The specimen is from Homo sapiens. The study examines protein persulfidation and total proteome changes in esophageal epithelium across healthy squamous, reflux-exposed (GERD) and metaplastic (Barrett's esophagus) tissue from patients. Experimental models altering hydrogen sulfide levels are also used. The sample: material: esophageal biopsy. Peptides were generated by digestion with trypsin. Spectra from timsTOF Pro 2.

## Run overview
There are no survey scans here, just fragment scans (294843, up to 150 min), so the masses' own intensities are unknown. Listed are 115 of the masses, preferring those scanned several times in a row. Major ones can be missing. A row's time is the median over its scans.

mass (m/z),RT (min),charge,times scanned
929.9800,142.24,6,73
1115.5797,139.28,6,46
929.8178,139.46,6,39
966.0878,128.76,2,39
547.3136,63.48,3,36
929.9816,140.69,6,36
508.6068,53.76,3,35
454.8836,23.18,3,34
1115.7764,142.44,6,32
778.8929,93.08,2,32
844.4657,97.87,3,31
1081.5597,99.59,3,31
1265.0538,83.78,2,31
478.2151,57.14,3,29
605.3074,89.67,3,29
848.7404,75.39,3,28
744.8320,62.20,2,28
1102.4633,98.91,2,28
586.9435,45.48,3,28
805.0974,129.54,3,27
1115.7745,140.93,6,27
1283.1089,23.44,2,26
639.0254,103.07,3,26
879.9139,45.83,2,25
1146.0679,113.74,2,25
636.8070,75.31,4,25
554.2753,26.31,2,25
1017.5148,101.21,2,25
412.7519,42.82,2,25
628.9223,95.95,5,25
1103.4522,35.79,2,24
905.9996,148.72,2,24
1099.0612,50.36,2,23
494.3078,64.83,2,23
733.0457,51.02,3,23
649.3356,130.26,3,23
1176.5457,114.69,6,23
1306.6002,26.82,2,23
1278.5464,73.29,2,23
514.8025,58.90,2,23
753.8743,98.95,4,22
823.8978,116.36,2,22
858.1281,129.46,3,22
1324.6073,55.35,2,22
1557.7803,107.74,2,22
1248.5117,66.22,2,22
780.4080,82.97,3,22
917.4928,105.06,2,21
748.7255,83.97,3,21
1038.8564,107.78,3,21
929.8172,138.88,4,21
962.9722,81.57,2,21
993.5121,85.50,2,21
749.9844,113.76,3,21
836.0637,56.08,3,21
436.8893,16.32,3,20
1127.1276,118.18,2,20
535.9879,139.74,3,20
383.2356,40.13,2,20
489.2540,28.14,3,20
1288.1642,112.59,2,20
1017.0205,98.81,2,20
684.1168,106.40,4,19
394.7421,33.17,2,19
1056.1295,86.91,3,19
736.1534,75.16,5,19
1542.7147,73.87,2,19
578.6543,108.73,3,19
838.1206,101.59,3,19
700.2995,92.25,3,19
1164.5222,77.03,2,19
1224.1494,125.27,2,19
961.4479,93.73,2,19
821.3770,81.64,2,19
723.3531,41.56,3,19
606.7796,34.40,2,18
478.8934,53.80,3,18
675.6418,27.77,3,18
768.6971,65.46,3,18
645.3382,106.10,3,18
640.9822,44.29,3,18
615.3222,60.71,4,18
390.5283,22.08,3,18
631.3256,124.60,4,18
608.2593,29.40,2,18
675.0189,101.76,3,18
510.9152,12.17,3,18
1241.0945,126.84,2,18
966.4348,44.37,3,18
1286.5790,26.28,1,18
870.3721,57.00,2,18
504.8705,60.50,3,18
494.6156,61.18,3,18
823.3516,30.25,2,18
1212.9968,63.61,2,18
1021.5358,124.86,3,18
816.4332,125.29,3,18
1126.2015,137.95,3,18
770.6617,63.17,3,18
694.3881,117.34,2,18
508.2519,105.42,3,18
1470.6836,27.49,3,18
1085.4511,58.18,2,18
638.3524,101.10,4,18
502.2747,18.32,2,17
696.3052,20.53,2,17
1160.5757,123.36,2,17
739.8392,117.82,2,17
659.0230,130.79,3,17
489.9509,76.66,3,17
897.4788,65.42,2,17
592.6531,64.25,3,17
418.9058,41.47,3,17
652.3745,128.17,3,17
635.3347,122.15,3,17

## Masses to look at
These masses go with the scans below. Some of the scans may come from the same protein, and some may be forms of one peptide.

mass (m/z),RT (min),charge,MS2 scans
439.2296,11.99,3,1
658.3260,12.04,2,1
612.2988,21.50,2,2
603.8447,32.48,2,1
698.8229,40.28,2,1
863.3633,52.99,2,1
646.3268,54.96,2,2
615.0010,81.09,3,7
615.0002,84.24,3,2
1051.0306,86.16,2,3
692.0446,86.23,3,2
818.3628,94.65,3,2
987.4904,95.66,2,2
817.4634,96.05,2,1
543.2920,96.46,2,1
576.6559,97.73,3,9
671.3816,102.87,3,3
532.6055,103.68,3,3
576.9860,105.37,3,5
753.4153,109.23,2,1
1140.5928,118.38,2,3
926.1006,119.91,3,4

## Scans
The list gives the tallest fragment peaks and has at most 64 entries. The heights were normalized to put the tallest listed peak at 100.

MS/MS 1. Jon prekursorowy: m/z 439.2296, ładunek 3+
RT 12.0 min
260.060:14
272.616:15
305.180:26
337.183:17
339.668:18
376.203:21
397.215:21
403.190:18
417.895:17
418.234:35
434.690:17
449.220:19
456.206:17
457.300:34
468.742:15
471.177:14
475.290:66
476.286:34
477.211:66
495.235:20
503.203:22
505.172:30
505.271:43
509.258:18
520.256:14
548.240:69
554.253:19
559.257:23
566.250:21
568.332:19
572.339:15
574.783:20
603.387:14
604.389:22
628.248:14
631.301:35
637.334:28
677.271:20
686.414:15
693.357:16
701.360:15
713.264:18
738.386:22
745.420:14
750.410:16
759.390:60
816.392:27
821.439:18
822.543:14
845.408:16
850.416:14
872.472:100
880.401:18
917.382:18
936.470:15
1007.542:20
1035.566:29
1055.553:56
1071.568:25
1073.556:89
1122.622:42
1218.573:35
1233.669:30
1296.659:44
Potential peptides:
1. ELHDAM(ox)KGLGTK (confident)
Explained peaks: y3 (305.180) | y5 (475.290) | y6 (603.387) | y7 (750.410) | y8 (821.439) | y9 (936.470) | y9²⁺ (468.742) | y10 (1073.556) | b5 (566.250) | y7-CH4SO (686.414) | y9-CH4SO (872.472) | y11-CH4SO (1122.622) | b4-H2O (477.211) | b5-H2O (548.240) | b8-H2O (880.401) | p-CH4SO³⁺ (417.895)

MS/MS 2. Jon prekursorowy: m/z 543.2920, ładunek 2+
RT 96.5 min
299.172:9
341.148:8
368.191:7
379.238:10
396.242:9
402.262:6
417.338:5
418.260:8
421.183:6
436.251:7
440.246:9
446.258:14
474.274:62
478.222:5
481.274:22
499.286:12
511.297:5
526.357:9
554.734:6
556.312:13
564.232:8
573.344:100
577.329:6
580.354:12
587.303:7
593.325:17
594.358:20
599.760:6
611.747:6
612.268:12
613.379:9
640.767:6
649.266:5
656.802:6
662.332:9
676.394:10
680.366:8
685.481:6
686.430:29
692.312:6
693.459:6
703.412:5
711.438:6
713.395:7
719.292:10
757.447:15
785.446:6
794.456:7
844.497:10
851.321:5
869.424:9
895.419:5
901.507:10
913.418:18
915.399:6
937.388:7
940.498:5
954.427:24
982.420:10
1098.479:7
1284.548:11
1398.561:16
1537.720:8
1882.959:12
Potential peptides:
1. NALLSLVGSDP (fairly confident)
Explained peaks: y6 (587.303) | b3 (299.172) | b5 (499.286) | b7 (711.438) | b5-H2O (481.274) | b6-H2O (594.358)

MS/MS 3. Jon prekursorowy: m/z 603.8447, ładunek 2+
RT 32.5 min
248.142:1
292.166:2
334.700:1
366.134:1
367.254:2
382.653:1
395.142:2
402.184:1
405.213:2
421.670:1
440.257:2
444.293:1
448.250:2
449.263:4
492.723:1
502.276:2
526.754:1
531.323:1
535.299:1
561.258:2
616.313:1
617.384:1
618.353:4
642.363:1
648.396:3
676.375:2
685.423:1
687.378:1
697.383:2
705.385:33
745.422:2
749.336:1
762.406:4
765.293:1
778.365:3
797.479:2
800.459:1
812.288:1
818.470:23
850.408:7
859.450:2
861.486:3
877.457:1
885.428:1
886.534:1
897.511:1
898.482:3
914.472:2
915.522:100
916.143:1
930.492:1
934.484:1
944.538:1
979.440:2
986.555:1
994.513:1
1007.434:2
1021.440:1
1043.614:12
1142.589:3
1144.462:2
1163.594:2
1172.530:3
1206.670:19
Potential peptides:
1. YKPLSSSAVVR (confident)
Explained peaks: y4 (444.293) | y5 (531.323) | y6 (618.353) | y7 (705.385) | y8 (818.470) | y9 (915.522) | y10 (1043.614) | b2 (292.166) | b6 (676.375) | y7-H2O (687.378) | y8-H2O (800.459) | y9-H2O (897.511) | y9-NH3 (898.482) | y9-H2O²⁺ (449.263)

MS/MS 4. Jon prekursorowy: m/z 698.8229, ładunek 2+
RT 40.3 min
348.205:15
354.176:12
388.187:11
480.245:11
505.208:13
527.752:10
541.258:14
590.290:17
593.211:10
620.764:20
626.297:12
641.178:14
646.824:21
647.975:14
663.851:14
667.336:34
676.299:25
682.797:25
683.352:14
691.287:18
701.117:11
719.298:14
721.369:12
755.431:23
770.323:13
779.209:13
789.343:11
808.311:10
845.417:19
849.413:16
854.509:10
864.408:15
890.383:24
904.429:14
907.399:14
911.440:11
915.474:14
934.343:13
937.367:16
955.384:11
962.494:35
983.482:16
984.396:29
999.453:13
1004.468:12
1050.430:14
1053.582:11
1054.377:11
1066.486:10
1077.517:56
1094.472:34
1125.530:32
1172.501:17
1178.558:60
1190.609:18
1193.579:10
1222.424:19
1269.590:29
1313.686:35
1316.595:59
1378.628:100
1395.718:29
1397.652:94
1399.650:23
Potential peptides:
1. AM(ox)TDLQNM(ox)LEAK (confident)
Explained peaks: y6 (721.369) | y7 (849.413) | y8 (962.494) | y9 (1077.517) | y10 (1178.558) | b6 (676.299) | b8 (937.367) | y5-NH3 (590.290)

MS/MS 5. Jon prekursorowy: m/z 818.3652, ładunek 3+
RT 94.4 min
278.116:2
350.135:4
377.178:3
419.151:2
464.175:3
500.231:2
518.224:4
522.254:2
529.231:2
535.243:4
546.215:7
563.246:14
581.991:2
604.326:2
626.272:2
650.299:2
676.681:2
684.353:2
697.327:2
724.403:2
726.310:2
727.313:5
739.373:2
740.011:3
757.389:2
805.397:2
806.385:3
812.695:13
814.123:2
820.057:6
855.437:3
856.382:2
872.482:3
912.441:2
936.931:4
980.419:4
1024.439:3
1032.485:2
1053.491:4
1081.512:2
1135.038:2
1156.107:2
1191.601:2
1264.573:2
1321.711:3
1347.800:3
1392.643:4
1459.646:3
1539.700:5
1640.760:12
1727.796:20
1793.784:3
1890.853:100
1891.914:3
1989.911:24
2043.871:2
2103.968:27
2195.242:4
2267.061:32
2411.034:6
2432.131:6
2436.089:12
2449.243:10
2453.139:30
Potential peptides:
1. GEYNVYSTFQSHEPEFDYLK (fairly confident)
Explained peaks: y10 (1264.573) | y11 (1392.643) | y12 (1539.700) | y13 (1640.760) | y14 (1727.796) | y15 (1890.853) | y16 (1989.911) | y17 (2103.968) | b3 (350.135) | b4 (464.175) | b5 (563.246) | b6 (726.310) | y15-H2O²⁺ (936.931) | b5-NH3 (546.215) | p-NH3³⁺ (812.695) | YN internal (278.116)

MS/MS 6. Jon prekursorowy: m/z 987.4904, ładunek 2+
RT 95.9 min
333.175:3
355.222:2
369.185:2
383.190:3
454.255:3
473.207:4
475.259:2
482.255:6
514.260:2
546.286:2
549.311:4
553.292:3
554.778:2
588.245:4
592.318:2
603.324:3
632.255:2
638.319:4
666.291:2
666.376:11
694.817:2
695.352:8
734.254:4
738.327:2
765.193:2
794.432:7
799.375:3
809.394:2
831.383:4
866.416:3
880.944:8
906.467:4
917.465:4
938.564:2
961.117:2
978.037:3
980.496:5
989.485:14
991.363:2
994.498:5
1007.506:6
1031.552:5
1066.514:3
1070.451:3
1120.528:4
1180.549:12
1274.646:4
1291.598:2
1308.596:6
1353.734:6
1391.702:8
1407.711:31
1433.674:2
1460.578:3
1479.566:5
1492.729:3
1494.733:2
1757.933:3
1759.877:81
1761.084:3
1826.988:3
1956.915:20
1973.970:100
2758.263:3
Potential peptides:
1. VDPGLALQDAQDLYAAGEK (confident)
Explained peaks: y3 (333.175) | y5 (475.259) | y6 (638.319) | y8 (866.416) | y9 (994.498) | y11 (1180.549) | y12 (1308.596) | y14 (1492.729) | y17 (1759.877) | b5 (482.255) | b6 (553.292) | b7 (666.376) | b8 (794.432) | b10 (980.496) | y12-NH3 (1291.598) | p (1973.970) | DPGL internal (383.190)

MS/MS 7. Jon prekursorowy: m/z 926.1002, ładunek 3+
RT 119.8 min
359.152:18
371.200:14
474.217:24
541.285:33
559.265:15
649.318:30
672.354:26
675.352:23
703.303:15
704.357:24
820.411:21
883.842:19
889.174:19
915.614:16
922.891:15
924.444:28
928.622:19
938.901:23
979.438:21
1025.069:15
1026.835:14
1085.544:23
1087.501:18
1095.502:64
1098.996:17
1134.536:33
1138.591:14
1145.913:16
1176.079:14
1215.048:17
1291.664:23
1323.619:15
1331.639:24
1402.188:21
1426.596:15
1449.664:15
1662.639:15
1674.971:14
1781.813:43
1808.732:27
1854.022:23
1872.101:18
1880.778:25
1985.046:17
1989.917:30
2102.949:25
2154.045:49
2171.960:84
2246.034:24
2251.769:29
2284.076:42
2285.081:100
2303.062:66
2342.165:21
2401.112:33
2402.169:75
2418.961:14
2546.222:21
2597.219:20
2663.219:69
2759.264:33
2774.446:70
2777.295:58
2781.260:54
Potential peptides:
1. TLSSM(ox)IM(ox)EDTSGDYKNALLSLVGSDP (fairly confident)
Explained peaks: y5 (474.217) | b6 (649.318) | b17²⁺ (938.901) | b18 (1989.917) | b19 (2102.949) | b20²⁺ (1095.502) | b21 (2303.062) | b22 (2402.169) | b24 (2546.222) | b20-H2O (2171.960) | b21-H2O (2285.081) | b25-CH4SO (2597.219)

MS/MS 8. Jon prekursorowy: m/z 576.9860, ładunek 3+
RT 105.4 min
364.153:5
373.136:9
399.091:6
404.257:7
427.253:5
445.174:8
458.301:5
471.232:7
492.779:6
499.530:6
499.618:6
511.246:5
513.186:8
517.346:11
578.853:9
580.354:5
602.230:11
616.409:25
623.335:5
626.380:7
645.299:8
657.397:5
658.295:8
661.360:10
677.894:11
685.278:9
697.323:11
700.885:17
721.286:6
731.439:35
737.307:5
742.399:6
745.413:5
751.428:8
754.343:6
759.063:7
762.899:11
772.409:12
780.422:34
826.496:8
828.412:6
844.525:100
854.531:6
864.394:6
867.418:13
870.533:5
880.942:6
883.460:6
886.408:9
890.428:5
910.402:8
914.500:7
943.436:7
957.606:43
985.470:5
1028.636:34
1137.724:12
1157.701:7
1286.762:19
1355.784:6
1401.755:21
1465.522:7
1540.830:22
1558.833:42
Potential peptides:
1. GIGTN(deam)EQAIIDVLTKR (fairly confident)
Explained peaks: y3 (404.257) | y4 (517.346) | y5 (616.409) | y6 (731.439) | y7 (844.525) | y8 (957.606) | y9 (1028.636) | y10²⁺ (578.853) | y12²⁺ (700.885) | y14 (1558.833) | y7-H2O (826.496) | y13-H2O²⁺ (742.399) | y14-H2O (1540.830) | b8-H2O (754.343) | b9-H2O (867.418) | N(deam)EQ internal (373.136)

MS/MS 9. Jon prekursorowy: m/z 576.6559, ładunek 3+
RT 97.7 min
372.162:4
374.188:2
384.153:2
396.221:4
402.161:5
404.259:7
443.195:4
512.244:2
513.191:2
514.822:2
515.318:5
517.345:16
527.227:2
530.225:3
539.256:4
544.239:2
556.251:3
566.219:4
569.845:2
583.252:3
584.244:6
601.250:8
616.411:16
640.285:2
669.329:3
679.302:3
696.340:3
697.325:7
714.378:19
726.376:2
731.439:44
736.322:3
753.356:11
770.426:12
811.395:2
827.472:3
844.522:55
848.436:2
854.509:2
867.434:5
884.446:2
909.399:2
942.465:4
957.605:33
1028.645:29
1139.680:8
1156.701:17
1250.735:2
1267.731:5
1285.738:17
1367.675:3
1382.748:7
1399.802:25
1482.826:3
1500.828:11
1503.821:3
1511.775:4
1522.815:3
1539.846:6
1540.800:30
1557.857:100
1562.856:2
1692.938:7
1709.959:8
Compared with scan 8, the neutral mass is about 0.99 Da lighter. Shared peaks include scan 8's y3, y4, y5, y6, y7, y8 and y9. Shifted by that mass: that scan's y14 to 1557.857.
Potential peptides:
1. GIGTNEQAIIDVLTKR (confident)
Explained peaks: y3 (404.259) | y4 (517.345) | y5 (616.411) | y6 (731.439) | y7 (844.522) | y8 (957.605) | y9 (1028.645) | y9²⁺ (514.822) | y10 (1156.701) | y11 (1285.738) | y12 (1399.802) | y13 (1500.828) | y14 (1557.857) | b9 (884.446) | y10-NH3 (1139.680) | y10-H2O²⁺ (569.845) | y11-H2O (1267.731) | y12-NH3 (1382.748) | y13-H2O (1482.826) | y14-H2O (1539.846) | y14-H2O²⁺ (770.426) | b8-H2O (753.356) | GTNE internal (402.161)

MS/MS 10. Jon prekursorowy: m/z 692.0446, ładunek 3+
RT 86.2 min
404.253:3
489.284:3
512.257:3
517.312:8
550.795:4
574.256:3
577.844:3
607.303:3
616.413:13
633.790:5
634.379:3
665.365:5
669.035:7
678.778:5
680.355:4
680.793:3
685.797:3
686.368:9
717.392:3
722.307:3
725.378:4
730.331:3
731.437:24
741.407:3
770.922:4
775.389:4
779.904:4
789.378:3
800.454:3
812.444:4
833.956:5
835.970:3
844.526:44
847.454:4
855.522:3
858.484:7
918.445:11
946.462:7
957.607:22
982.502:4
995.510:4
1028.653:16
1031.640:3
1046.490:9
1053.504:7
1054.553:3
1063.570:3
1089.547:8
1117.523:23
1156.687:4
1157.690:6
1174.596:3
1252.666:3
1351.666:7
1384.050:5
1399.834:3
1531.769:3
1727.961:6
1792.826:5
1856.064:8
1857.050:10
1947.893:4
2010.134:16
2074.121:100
Against scan 9, the neutral mass is about 346.17 Da heavier. Recurring here: that scan's y5, y6, y7, y8, y9 and y10.
Potential peptides:
1. AM(ox)KGIGTNEQAIIDVLTKR (confident)
Explained peaks: y5 (616.413) | y6 (731.437) | y7 (844.526) | y8 (957.607) | y9 (1028.653) | y10 (1156.687) | y15²⁺ (835.970) | y16 (1727.961) | y17 (1856.064) | b8 (789.378) | b9 (918.445) | b10 (1046.490) | b11 (1117.523) | y11-H2O²⁺ (634.379) | y14-NH3²⁺ (770.922) | b12-NH3²⁺ (607.303) | p-NH3³⁺ (686.368) | p (2074.121)

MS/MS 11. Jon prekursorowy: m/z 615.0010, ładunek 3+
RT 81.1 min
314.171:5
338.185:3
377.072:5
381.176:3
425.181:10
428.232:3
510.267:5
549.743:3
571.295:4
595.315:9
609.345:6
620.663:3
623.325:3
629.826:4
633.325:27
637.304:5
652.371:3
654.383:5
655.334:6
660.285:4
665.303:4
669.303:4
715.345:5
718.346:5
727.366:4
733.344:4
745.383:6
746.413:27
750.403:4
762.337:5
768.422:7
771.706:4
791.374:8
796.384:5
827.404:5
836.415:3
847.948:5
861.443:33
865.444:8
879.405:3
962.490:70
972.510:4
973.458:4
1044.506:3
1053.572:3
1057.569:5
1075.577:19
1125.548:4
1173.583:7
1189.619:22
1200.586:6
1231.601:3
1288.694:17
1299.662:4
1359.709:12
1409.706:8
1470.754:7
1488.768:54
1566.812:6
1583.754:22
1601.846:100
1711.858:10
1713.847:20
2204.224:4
Potential peptides:
1. LQLEAVNITDLSENRK (confident)
Explained peaks: y5 (633.325) | y6 (746.413) | y7 (861.443) | y8 (962.490) | y9 (1075.577) | y10 (1189.619) | y10²⁺ (595.315) | y11 (1288.694) | y12 (1359.709) | y13 (1488.768) | y14 (1601.846) | y15²⁺ (865.444) | b6 (654.383) | b7 (768.422) | y9-H2O (1057.569) | y13-H2O (1470.754) | b7-H2O (750.403) | b13-NH3 (1409.706) | LEA internal (314.171)

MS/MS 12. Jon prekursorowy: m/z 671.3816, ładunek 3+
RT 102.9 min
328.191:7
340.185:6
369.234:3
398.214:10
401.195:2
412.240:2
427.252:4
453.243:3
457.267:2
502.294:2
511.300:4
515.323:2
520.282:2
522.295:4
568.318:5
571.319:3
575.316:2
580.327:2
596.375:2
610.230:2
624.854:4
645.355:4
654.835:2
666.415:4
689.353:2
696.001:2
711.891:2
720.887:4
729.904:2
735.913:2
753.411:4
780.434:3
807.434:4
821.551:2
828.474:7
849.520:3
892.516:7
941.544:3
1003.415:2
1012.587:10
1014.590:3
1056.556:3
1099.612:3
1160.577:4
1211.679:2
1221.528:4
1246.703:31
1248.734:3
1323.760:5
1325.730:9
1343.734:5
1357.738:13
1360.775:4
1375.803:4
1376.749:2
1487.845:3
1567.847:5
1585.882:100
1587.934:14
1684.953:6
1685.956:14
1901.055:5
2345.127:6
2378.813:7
Potential peptides:
1. IDVVPIEPHALFLGIHGGK (confident)
Explained peaks: y4 (398.214) | y5 (511.300) | y6 (568.318) | y8 (828.474) | y9 (941.544) | y10 (1012.587) | y12 (1246.703) | y15 (1585.882) | y16 (1684.953) | y17²⁺ (892.516) | b3 (328.191) | b4 (427.252) | y13-H2O (1357.738) | y14-H2O²⁺ (735.913) | y15-H2O (1567.847) | PIE internal (340.185)

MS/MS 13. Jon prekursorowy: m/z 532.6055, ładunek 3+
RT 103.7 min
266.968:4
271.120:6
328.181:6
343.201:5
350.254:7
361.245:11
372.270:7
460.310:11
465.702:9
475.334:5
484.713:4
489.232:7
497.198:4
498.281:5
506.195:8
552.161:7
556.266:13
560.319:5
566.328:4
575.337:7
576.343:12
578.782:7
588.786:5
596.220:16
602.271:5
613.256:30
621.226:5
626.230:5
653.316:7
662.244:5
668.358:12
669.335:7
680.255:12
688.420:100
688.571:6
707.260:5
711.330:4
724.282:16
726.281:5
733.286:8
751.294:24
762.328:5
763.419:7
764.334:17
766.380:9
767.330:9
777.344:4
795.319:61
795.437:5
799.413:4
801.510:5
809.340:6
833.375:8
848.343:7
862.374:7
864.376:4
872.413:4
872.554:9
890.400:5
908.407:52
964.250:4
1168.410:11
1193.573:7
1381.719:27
Potential peptides:
1. GIGTNEQAIIDVLTK, carrying an aluminium ion in place of three protons (+23.958 Da) at an undetermined site (fairly confident)
Explained peaks: y3 (361.245) | y4 (460.310) | y5 (575.337) | y6 (688.420) | y7 (801.510) | y8 (872.554) | b6 (596.220) | b7 (724.282) | b8 (795.319) | b9 (908.407) | b7-NH3 (707.260) | b9-H2O (890.400)

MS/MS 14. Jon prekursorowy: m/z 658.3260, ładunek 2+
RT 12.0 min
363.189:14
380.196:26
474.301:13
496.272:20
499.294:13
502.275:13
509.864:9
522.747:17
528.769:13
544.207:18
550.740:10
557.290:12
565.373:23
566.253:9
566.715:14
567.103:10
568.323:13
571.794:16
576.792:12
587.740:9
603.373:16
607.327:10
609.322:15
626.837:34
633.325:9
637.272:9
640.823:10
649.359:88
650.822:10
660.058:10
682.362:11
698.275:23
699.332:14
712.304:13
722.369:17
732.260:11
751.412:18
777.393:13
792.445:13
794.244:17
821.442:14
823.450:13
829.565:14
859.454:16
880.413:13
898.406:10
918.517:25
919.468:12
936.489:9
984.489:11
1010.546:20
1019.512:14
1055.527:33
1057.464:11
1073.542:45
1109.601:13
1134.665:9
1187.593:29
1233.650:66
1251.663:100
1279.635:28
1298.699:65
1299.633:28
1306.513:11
Same neutral mass as scan 1, in a different charge state and at about the same time. Shared peaks include scan 1's b5, y6, y8, y9 and y10.
Potential peptides:
1. ELHDAM(ox)KGLGTK (fairly confident)
Explained peaks: y6 (603.373) | y8 (821.442) | y9 (936.489) | y10 (1073.542) | b3 (380.196) | b5 (566.253) | b8 (898.406) | y9-NH3 (919.468) | y10-H2O (1055.527) | y10-NH3²⁺ (528.769) | b8-H2O (880.413)

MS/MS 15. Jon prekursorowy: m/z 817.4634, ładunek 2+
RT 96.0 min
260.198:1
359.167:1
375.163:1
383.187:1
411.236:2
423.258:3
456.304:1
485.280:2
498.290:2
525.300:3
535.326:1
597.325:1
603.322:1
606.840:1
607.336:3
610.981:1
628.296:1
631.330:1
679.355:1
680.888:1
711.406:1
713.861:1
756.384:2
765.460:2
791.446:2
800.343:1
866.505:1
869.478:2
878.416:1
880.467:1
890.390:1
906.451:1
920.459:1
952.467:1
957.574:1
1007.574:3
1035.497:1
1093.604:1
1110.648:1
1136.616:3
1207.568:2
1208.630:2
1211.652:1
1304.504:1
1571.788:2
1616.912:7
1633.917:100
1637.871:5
Potential peptides:
1. KGIQAEEILQTYLK (fairly confident)
Explained peaks: y2 (260.198) | y3 (423.258) | y6 (765.460) | y8 (1007.574) | y9 (1136.616) | b7 (756.384) | b8 (869.478) | b11 (1211.652) | b10-NH3 (1093.604) | b11-H2O²⁺ (597.325) | b12-NH3²⁺ (679.355) | p (1633.917)

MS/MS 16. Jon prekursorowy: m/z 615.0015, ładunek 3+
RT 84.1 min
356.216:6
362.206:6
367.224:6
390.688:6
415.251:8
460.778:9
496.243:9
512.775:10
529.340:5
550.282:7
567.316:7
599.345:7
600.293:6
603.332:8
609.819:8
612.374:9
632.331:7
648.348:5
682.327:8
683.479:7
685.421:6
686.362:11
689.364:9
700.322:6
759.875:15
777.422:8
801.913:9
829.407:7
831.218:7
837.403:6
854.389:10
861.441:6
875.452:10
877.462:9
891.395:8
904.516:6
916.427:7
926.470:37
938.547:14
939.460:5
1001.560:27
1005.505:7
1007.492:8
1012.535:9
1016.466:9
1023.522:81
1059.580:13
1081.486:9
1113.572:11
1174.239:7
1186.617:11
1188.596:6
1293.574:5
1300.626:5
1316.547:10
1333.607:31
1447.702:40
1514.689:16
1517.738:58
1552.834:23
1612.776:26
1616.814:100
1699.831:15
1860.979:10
Potential peptides:
1. LIVALM(ox)YPPYRYEAK (fairly confident)
Explained peaks: y6 (829.407) | y7 (926.470) | y8 (1023.522) | y10 (1333.607) | y12 (1517.738) | y13 (1616.814) | y5-H2O (648.348) | y8-H2O (1005.505)

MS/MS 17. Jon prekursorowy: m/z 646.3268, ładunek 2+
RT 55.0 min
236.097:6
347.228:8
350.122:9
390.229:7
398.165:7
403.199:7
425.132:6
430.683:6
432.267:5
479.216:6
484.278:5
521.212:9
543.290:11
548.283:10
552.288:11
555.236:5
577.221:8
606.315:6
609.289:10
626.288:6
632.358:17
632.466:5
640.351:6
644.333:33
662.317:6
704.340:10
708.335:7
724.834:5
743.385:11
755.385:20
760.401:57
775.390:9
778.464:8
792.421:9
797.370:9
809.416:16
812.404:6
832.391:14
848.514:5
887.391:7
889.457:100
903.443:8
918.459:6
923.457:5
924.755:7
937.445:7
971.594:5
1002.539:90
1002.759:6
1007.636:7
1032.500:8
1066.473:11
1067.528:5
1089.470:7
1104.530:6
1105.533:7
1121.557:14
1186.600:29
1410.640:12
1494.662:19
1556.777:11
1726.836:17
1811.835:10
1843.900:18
Potential peptides:
1. SW(ox)IEQEGVTVK (tentative)
Explained peaks: y3 (347.228) | y6 (632.358) | y8 (889.457) | y9 (1002.539) | b3 (403.199) | y7-NH3 (743.385) | y10-H2O (1186.600)

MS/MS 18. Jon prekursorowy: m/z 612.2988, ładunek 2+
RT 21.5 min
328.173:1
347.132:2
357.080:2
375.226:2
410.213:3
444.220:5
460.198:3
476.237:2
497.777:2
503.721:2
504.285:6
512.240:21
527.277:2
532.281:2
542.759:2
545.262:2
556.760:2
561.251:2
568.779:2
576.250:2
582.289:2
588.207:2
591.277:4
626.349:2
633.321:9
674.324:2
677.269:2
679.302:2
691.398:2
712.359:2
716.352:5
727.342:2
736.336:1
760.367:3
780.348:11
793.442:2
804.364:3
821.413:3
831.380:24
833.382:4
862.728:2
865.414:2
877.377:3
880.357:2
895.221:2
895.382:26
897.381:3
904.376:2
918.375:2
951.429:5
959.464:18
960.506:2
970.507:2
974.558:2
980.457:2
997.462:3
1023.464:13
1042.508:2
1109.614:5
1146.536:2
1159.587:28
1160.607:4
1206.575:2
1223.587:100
Potential peptides:
1. SLKDM(ox)EESIR (confident)
Explained peaks: y3 (375.226) | y4 (504.285) | y5 (633.321) | y6 (780.348) | y7 (895.382) | y8 (1023.464) | y8²⁺ (512.240) | y9²⁺ (568.779) | b5 (591.277) | y6-CH4SO (716.352) | y7-CH4SO (831.380) | y7-H2O (877.377) | y8-NH3²⁺ (503.721) | b5-CH4SO (527.277) | b8-H2O (918.375) | b8-NH3²⁺ (460.198) | p (1223.587)

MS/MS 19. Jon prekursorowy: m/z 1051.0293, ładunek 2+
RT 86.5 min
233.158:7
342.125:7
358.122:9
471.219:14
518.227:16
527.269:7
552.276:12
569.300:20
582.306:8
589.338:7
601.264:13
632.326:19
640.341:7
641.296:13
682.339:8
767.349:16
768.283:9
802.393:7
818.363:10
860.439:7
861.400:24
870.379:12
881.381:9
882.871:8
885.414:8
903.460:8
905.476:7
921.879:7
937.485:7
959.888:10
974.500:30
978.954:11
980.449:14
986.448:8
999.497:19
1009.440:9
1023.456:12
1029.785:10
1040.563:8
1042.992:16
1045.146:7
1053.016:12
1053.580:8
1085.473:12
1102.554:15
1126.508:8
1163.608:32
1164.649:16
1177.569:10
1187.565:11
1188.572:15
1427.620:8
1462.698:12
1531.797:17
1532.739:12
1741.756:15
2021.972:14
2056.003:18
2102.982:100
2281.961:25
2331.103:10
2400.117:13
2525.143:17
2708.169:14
Potential peptides:
1. N(deam)NQLVAGYLQGPNVNLEEK (tentative)
2. NN(deam)QLVAGYLQGPNVNLEEK (doubtful)
Same sequence; the site is what is uncertain.
Explained peaks (first sequence): y5 (632.326) | y9 (999.497) | y14 (1531.797) | b4 (471.219) | b8 (861.400) | b9 (974.500) | b10 (1102.554) | b5-H2O (552.276)

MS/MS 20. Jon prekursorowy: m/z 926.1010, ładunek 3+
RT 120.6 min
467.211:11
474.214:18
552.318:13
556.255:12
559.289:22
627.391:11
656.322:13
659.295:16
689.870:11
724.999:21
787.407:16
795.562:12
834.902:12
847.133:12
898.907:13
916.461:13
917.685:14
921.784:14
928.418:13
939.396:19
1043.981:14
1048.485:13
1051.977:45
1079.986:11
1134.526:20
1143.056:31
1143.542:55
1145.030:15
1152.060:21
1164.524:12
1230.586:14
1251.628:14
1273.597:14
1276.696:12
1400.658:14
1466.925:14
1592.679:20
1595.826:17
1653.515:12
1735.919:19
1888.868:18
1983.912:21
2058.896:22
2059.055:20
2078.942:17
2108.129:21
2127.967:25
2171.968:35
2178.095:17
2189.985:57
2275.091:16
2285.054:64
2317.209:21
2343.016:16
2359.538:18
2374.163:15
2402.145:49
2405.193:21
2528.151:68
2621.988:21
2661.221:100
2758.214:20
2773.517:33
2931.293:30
Potential peptides:
1. TLSSM(ox)IM(ox)EDTSGDYKNALLSLVGSDP (fairly confident)
Explained peaks: y5 (474.214) | y8 (787.407) | y20 (2127.967) | b19²⁺ (1051.977) | b20 (2189.985) | b21²⁺ (1152.060) | b22 (2402.145) | b24²⁺ (1273.597) | b25 (2661.221) | y7-H2O (656.322) | b20-H2O (2171.968) | b21-H2O (2285.054) | b21-NH3²⁺ (1143.542) | b24-H2O (2528.151)

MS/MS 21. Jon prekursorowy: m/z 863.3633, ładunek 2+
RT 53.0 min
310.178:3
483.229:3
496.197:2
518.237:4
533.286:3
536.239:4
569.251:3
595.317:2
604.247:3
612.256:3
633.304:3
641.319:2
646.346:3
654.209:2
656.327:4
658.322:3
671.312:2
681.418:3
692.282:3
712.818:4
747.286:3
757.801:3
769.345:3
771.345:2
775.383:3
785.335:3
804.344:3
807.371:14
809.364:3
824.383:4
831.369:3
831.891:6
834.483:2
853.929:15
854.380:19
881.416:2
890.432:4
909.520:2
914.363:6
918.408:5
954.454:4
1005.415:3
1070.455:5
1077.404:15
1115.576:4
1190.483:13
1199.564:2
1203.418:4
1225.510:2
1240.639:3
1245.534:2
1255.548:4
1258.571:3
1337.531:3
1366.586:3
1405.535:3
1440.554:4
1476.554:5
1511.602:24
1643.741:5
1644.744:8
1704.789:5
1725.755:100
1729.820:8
Potential peptides:
1. TLSSM(ox)IM(diox)EDTSGDYK (fairly confident)
Explained peaks: y2 (310.178) | y5 (569.251) | y7 (785.335) | y8 (914.363) | y9 (1077.404) | y10 (1190.483) | y11 (1337.531) | y13 (1511.602) | b5 (536.239) | y13-H2O²⁺ (747.286) | b5-H2O (518.237) | p-CH4SO²⁺ (831.369)

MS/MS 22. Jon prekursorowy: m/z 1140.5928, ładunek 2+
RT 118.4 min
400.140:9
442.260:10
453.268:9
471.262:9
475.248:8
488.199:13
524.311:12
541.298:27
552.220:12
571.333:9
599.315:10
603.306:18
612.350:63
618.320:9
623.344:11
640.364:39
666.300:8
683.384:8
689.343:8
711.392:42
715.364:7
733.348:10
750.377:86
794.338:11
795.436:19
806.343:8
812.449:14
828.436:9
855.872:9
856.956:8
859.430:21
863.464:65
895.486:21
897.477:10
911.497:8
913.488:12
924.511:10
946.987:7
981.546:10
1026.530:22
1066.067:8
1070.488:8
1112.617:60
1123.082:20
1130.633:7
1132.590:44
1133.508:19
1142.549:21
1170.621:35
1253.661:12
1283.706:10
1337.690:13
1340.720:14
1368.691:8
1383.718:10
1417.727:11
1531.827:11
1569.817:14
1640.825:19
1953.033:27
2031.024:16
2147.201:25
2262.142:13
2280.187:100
Potential peptides:
1. ENIIAVATTNNLYIFQDKVN (fairly confident)
Explained peaks: y4 (475.248) | y5 (603.306) | y6 (750.377) | y7 (863.464) | y8 (1026.530) | y10 (1253.661) | y13 (1569.817) | y14 (1640.825) | b5 (541.298) | b6 (640.364) | b7 (711.392) | b8 (812.449) | b9 (913.488) | b13 (1417.727) | y6-NH3 (733.348) | y10-H2O²⁺ (618.320) | b6-NH3 (623.344) | b8-NH3 (795.436) | b9-H2O (895.486) | b18-H2O (2031.024) | b19-NH3²⁺ (1066.067) | p (2280.187)

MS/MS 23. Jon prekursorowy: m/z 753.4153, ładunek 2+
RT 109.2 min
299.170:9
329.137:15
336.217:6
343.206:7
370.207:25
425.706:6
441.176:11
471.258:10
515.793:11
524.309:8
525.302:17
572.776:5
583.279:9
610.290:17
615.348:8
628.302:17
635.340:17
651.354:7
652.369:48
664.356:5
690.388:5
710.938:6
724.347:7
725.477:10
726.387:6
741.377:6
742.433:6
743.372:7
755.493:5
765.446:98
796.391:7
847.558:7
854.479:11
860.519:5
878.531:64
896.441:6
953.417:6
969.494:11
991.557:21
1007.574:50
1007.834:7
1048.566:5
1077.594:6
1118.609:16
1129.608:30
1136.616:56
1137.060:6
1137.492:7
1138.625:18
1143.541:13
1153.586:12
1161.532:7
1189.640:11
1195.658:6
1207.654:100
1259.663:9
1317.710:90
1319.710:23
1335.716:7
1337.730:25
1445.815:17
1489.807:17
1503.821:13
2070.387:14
Relative to scan 15, the neutral mass is about 128.10 Da lighter. Recurring here: that scan's y6, y8 and y9. Moved by the same mass: scan 15's b8 to 741.377 (b7 here).
Potential peptides:
1. GIQAEEILQTYLK (confident)
Explained peaks: y4 (524.309) | y5 (652.369) | y6 (765.446) | y7 (878.531) | y8 (1007.574) | y9 (1136.616) | y10 (1207.654) | y11 (1335.716) | b3 (299.170) | b4 (370.207) | b7 (741.377) | y5-NH3 (635.340) | y7-H2O (860.519) | y9-H2O (1118.609) | y10-H2O (1189.640) | y11-H2O (1317.710) | b7-NH3 (724.347)

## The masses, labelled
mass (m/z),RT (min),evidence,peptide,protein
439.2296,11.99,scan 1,ELHDAM(ox)KGLGTK,ANXA8 (or a close relative)
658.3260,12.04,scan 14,ELHDAM(ox)KGLGTK,ANXA8 (or a close relative)
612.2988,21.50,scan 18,SLKDM(ox)EESIR,PRKCSH
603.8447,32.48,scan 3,YKPLSSSAVVR,LRATD2
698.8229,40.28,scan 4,AM(ox)TDLQNM(ox)LEAK,GOLGA3
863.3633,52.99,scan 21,TLSSM(ox)IM(diox)EDTSGDYK,ANXA8 (or a close relative)
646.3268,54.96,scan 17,SW(ox)IEQEGVTVK (only a guess),"ANXA8, if the peptide is right"
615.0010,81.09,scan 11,LQLEAVNITDLSENRK,IL1RN
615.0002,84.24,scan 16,LIVALM(ox)YPPYRYEAK,ANXA8 (or a close relative)
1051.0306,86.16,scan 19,N(deam)NQLVAGYLQGPNVNLEEK (only a guess),"IL1RN, if the peptide is right"
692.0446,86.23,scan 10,AM(ox)KGIGTNEQAIIDVLTKR,ANXA8 (or a close relative)
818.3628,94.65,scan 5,GEYNVYSTFQSHEPEFDYLK,PPP2R2A (or a close relative)
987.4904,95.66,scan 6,VDPGLALQDAQDLYAAGEK,ANXA8
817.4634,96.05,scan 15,KGIQAEEILQTYLK,GBP1 (or a close relative)
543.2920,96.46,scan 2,NALLSLVGSDP,ANXA8 (or a close relative)
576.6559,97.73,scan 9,GIGTNEQAIIDVLTKR,ANXA8 (or a close relative)
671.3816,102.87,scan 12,IDVVPIEPHALFLGIHGGK,IL1RN
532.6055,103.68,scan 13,"GIGTNEQAIIDVLTK, carrying an aluminium ion in place of three protons (+23.958 Da) at an undetermined site",ANXA8 (or a close relative)
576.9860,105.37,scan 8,GIGTN(deam)EQAIIDVLTKR,ANXA8 (or a close relative)
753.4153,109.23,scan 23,GIQAEEILQTYLK,GBP1 (or a close relative)
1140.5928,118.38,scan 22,ENIIAVATTNNLYIFQDKVN,PPP2R2A
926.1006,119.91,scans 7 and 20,TLSSM(ox)IM(ox)EDTSGDYKNALLSLVGSDP,ANXA8 (or a close relative)

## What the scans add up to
- Scans 1, 2, 6, 7, 8, 9, 10, 13, 14, 16, 20 and 21: 9 peptides of Annexin A8 (ANXA8, P13928). These scans cover residues 33-51, 86-112, 174-192 and 302-327 of its 327 residues. 8 of the peptides could also come from a close relative. Scan 17 may belong here too.
- Scans 5 and 22: 2 peptides of Serine/threonine-protein phosphatase 2A 55 kDa regulatory subunit B alpha isoform (PPP2R2A, P63151). These scans cover residues 69-88 and 428-447 of its 447 residues. 1 of the peptides could also come from a close relative.
- Scans 11 and 12: 2 peptides of Interleukin-1 receptor antagonist protein (IL1RN, P18510). These scans cover residues 71-89 and 103-118 of its 177 residues. Scan 19 may belong here too.
- Scans 15 and 23: 2 peptides of Guanylate-binding protein 1 (GBP1, P32455). These scans cover residues 453-466 of its 592 residues. Each could also come from a close relative.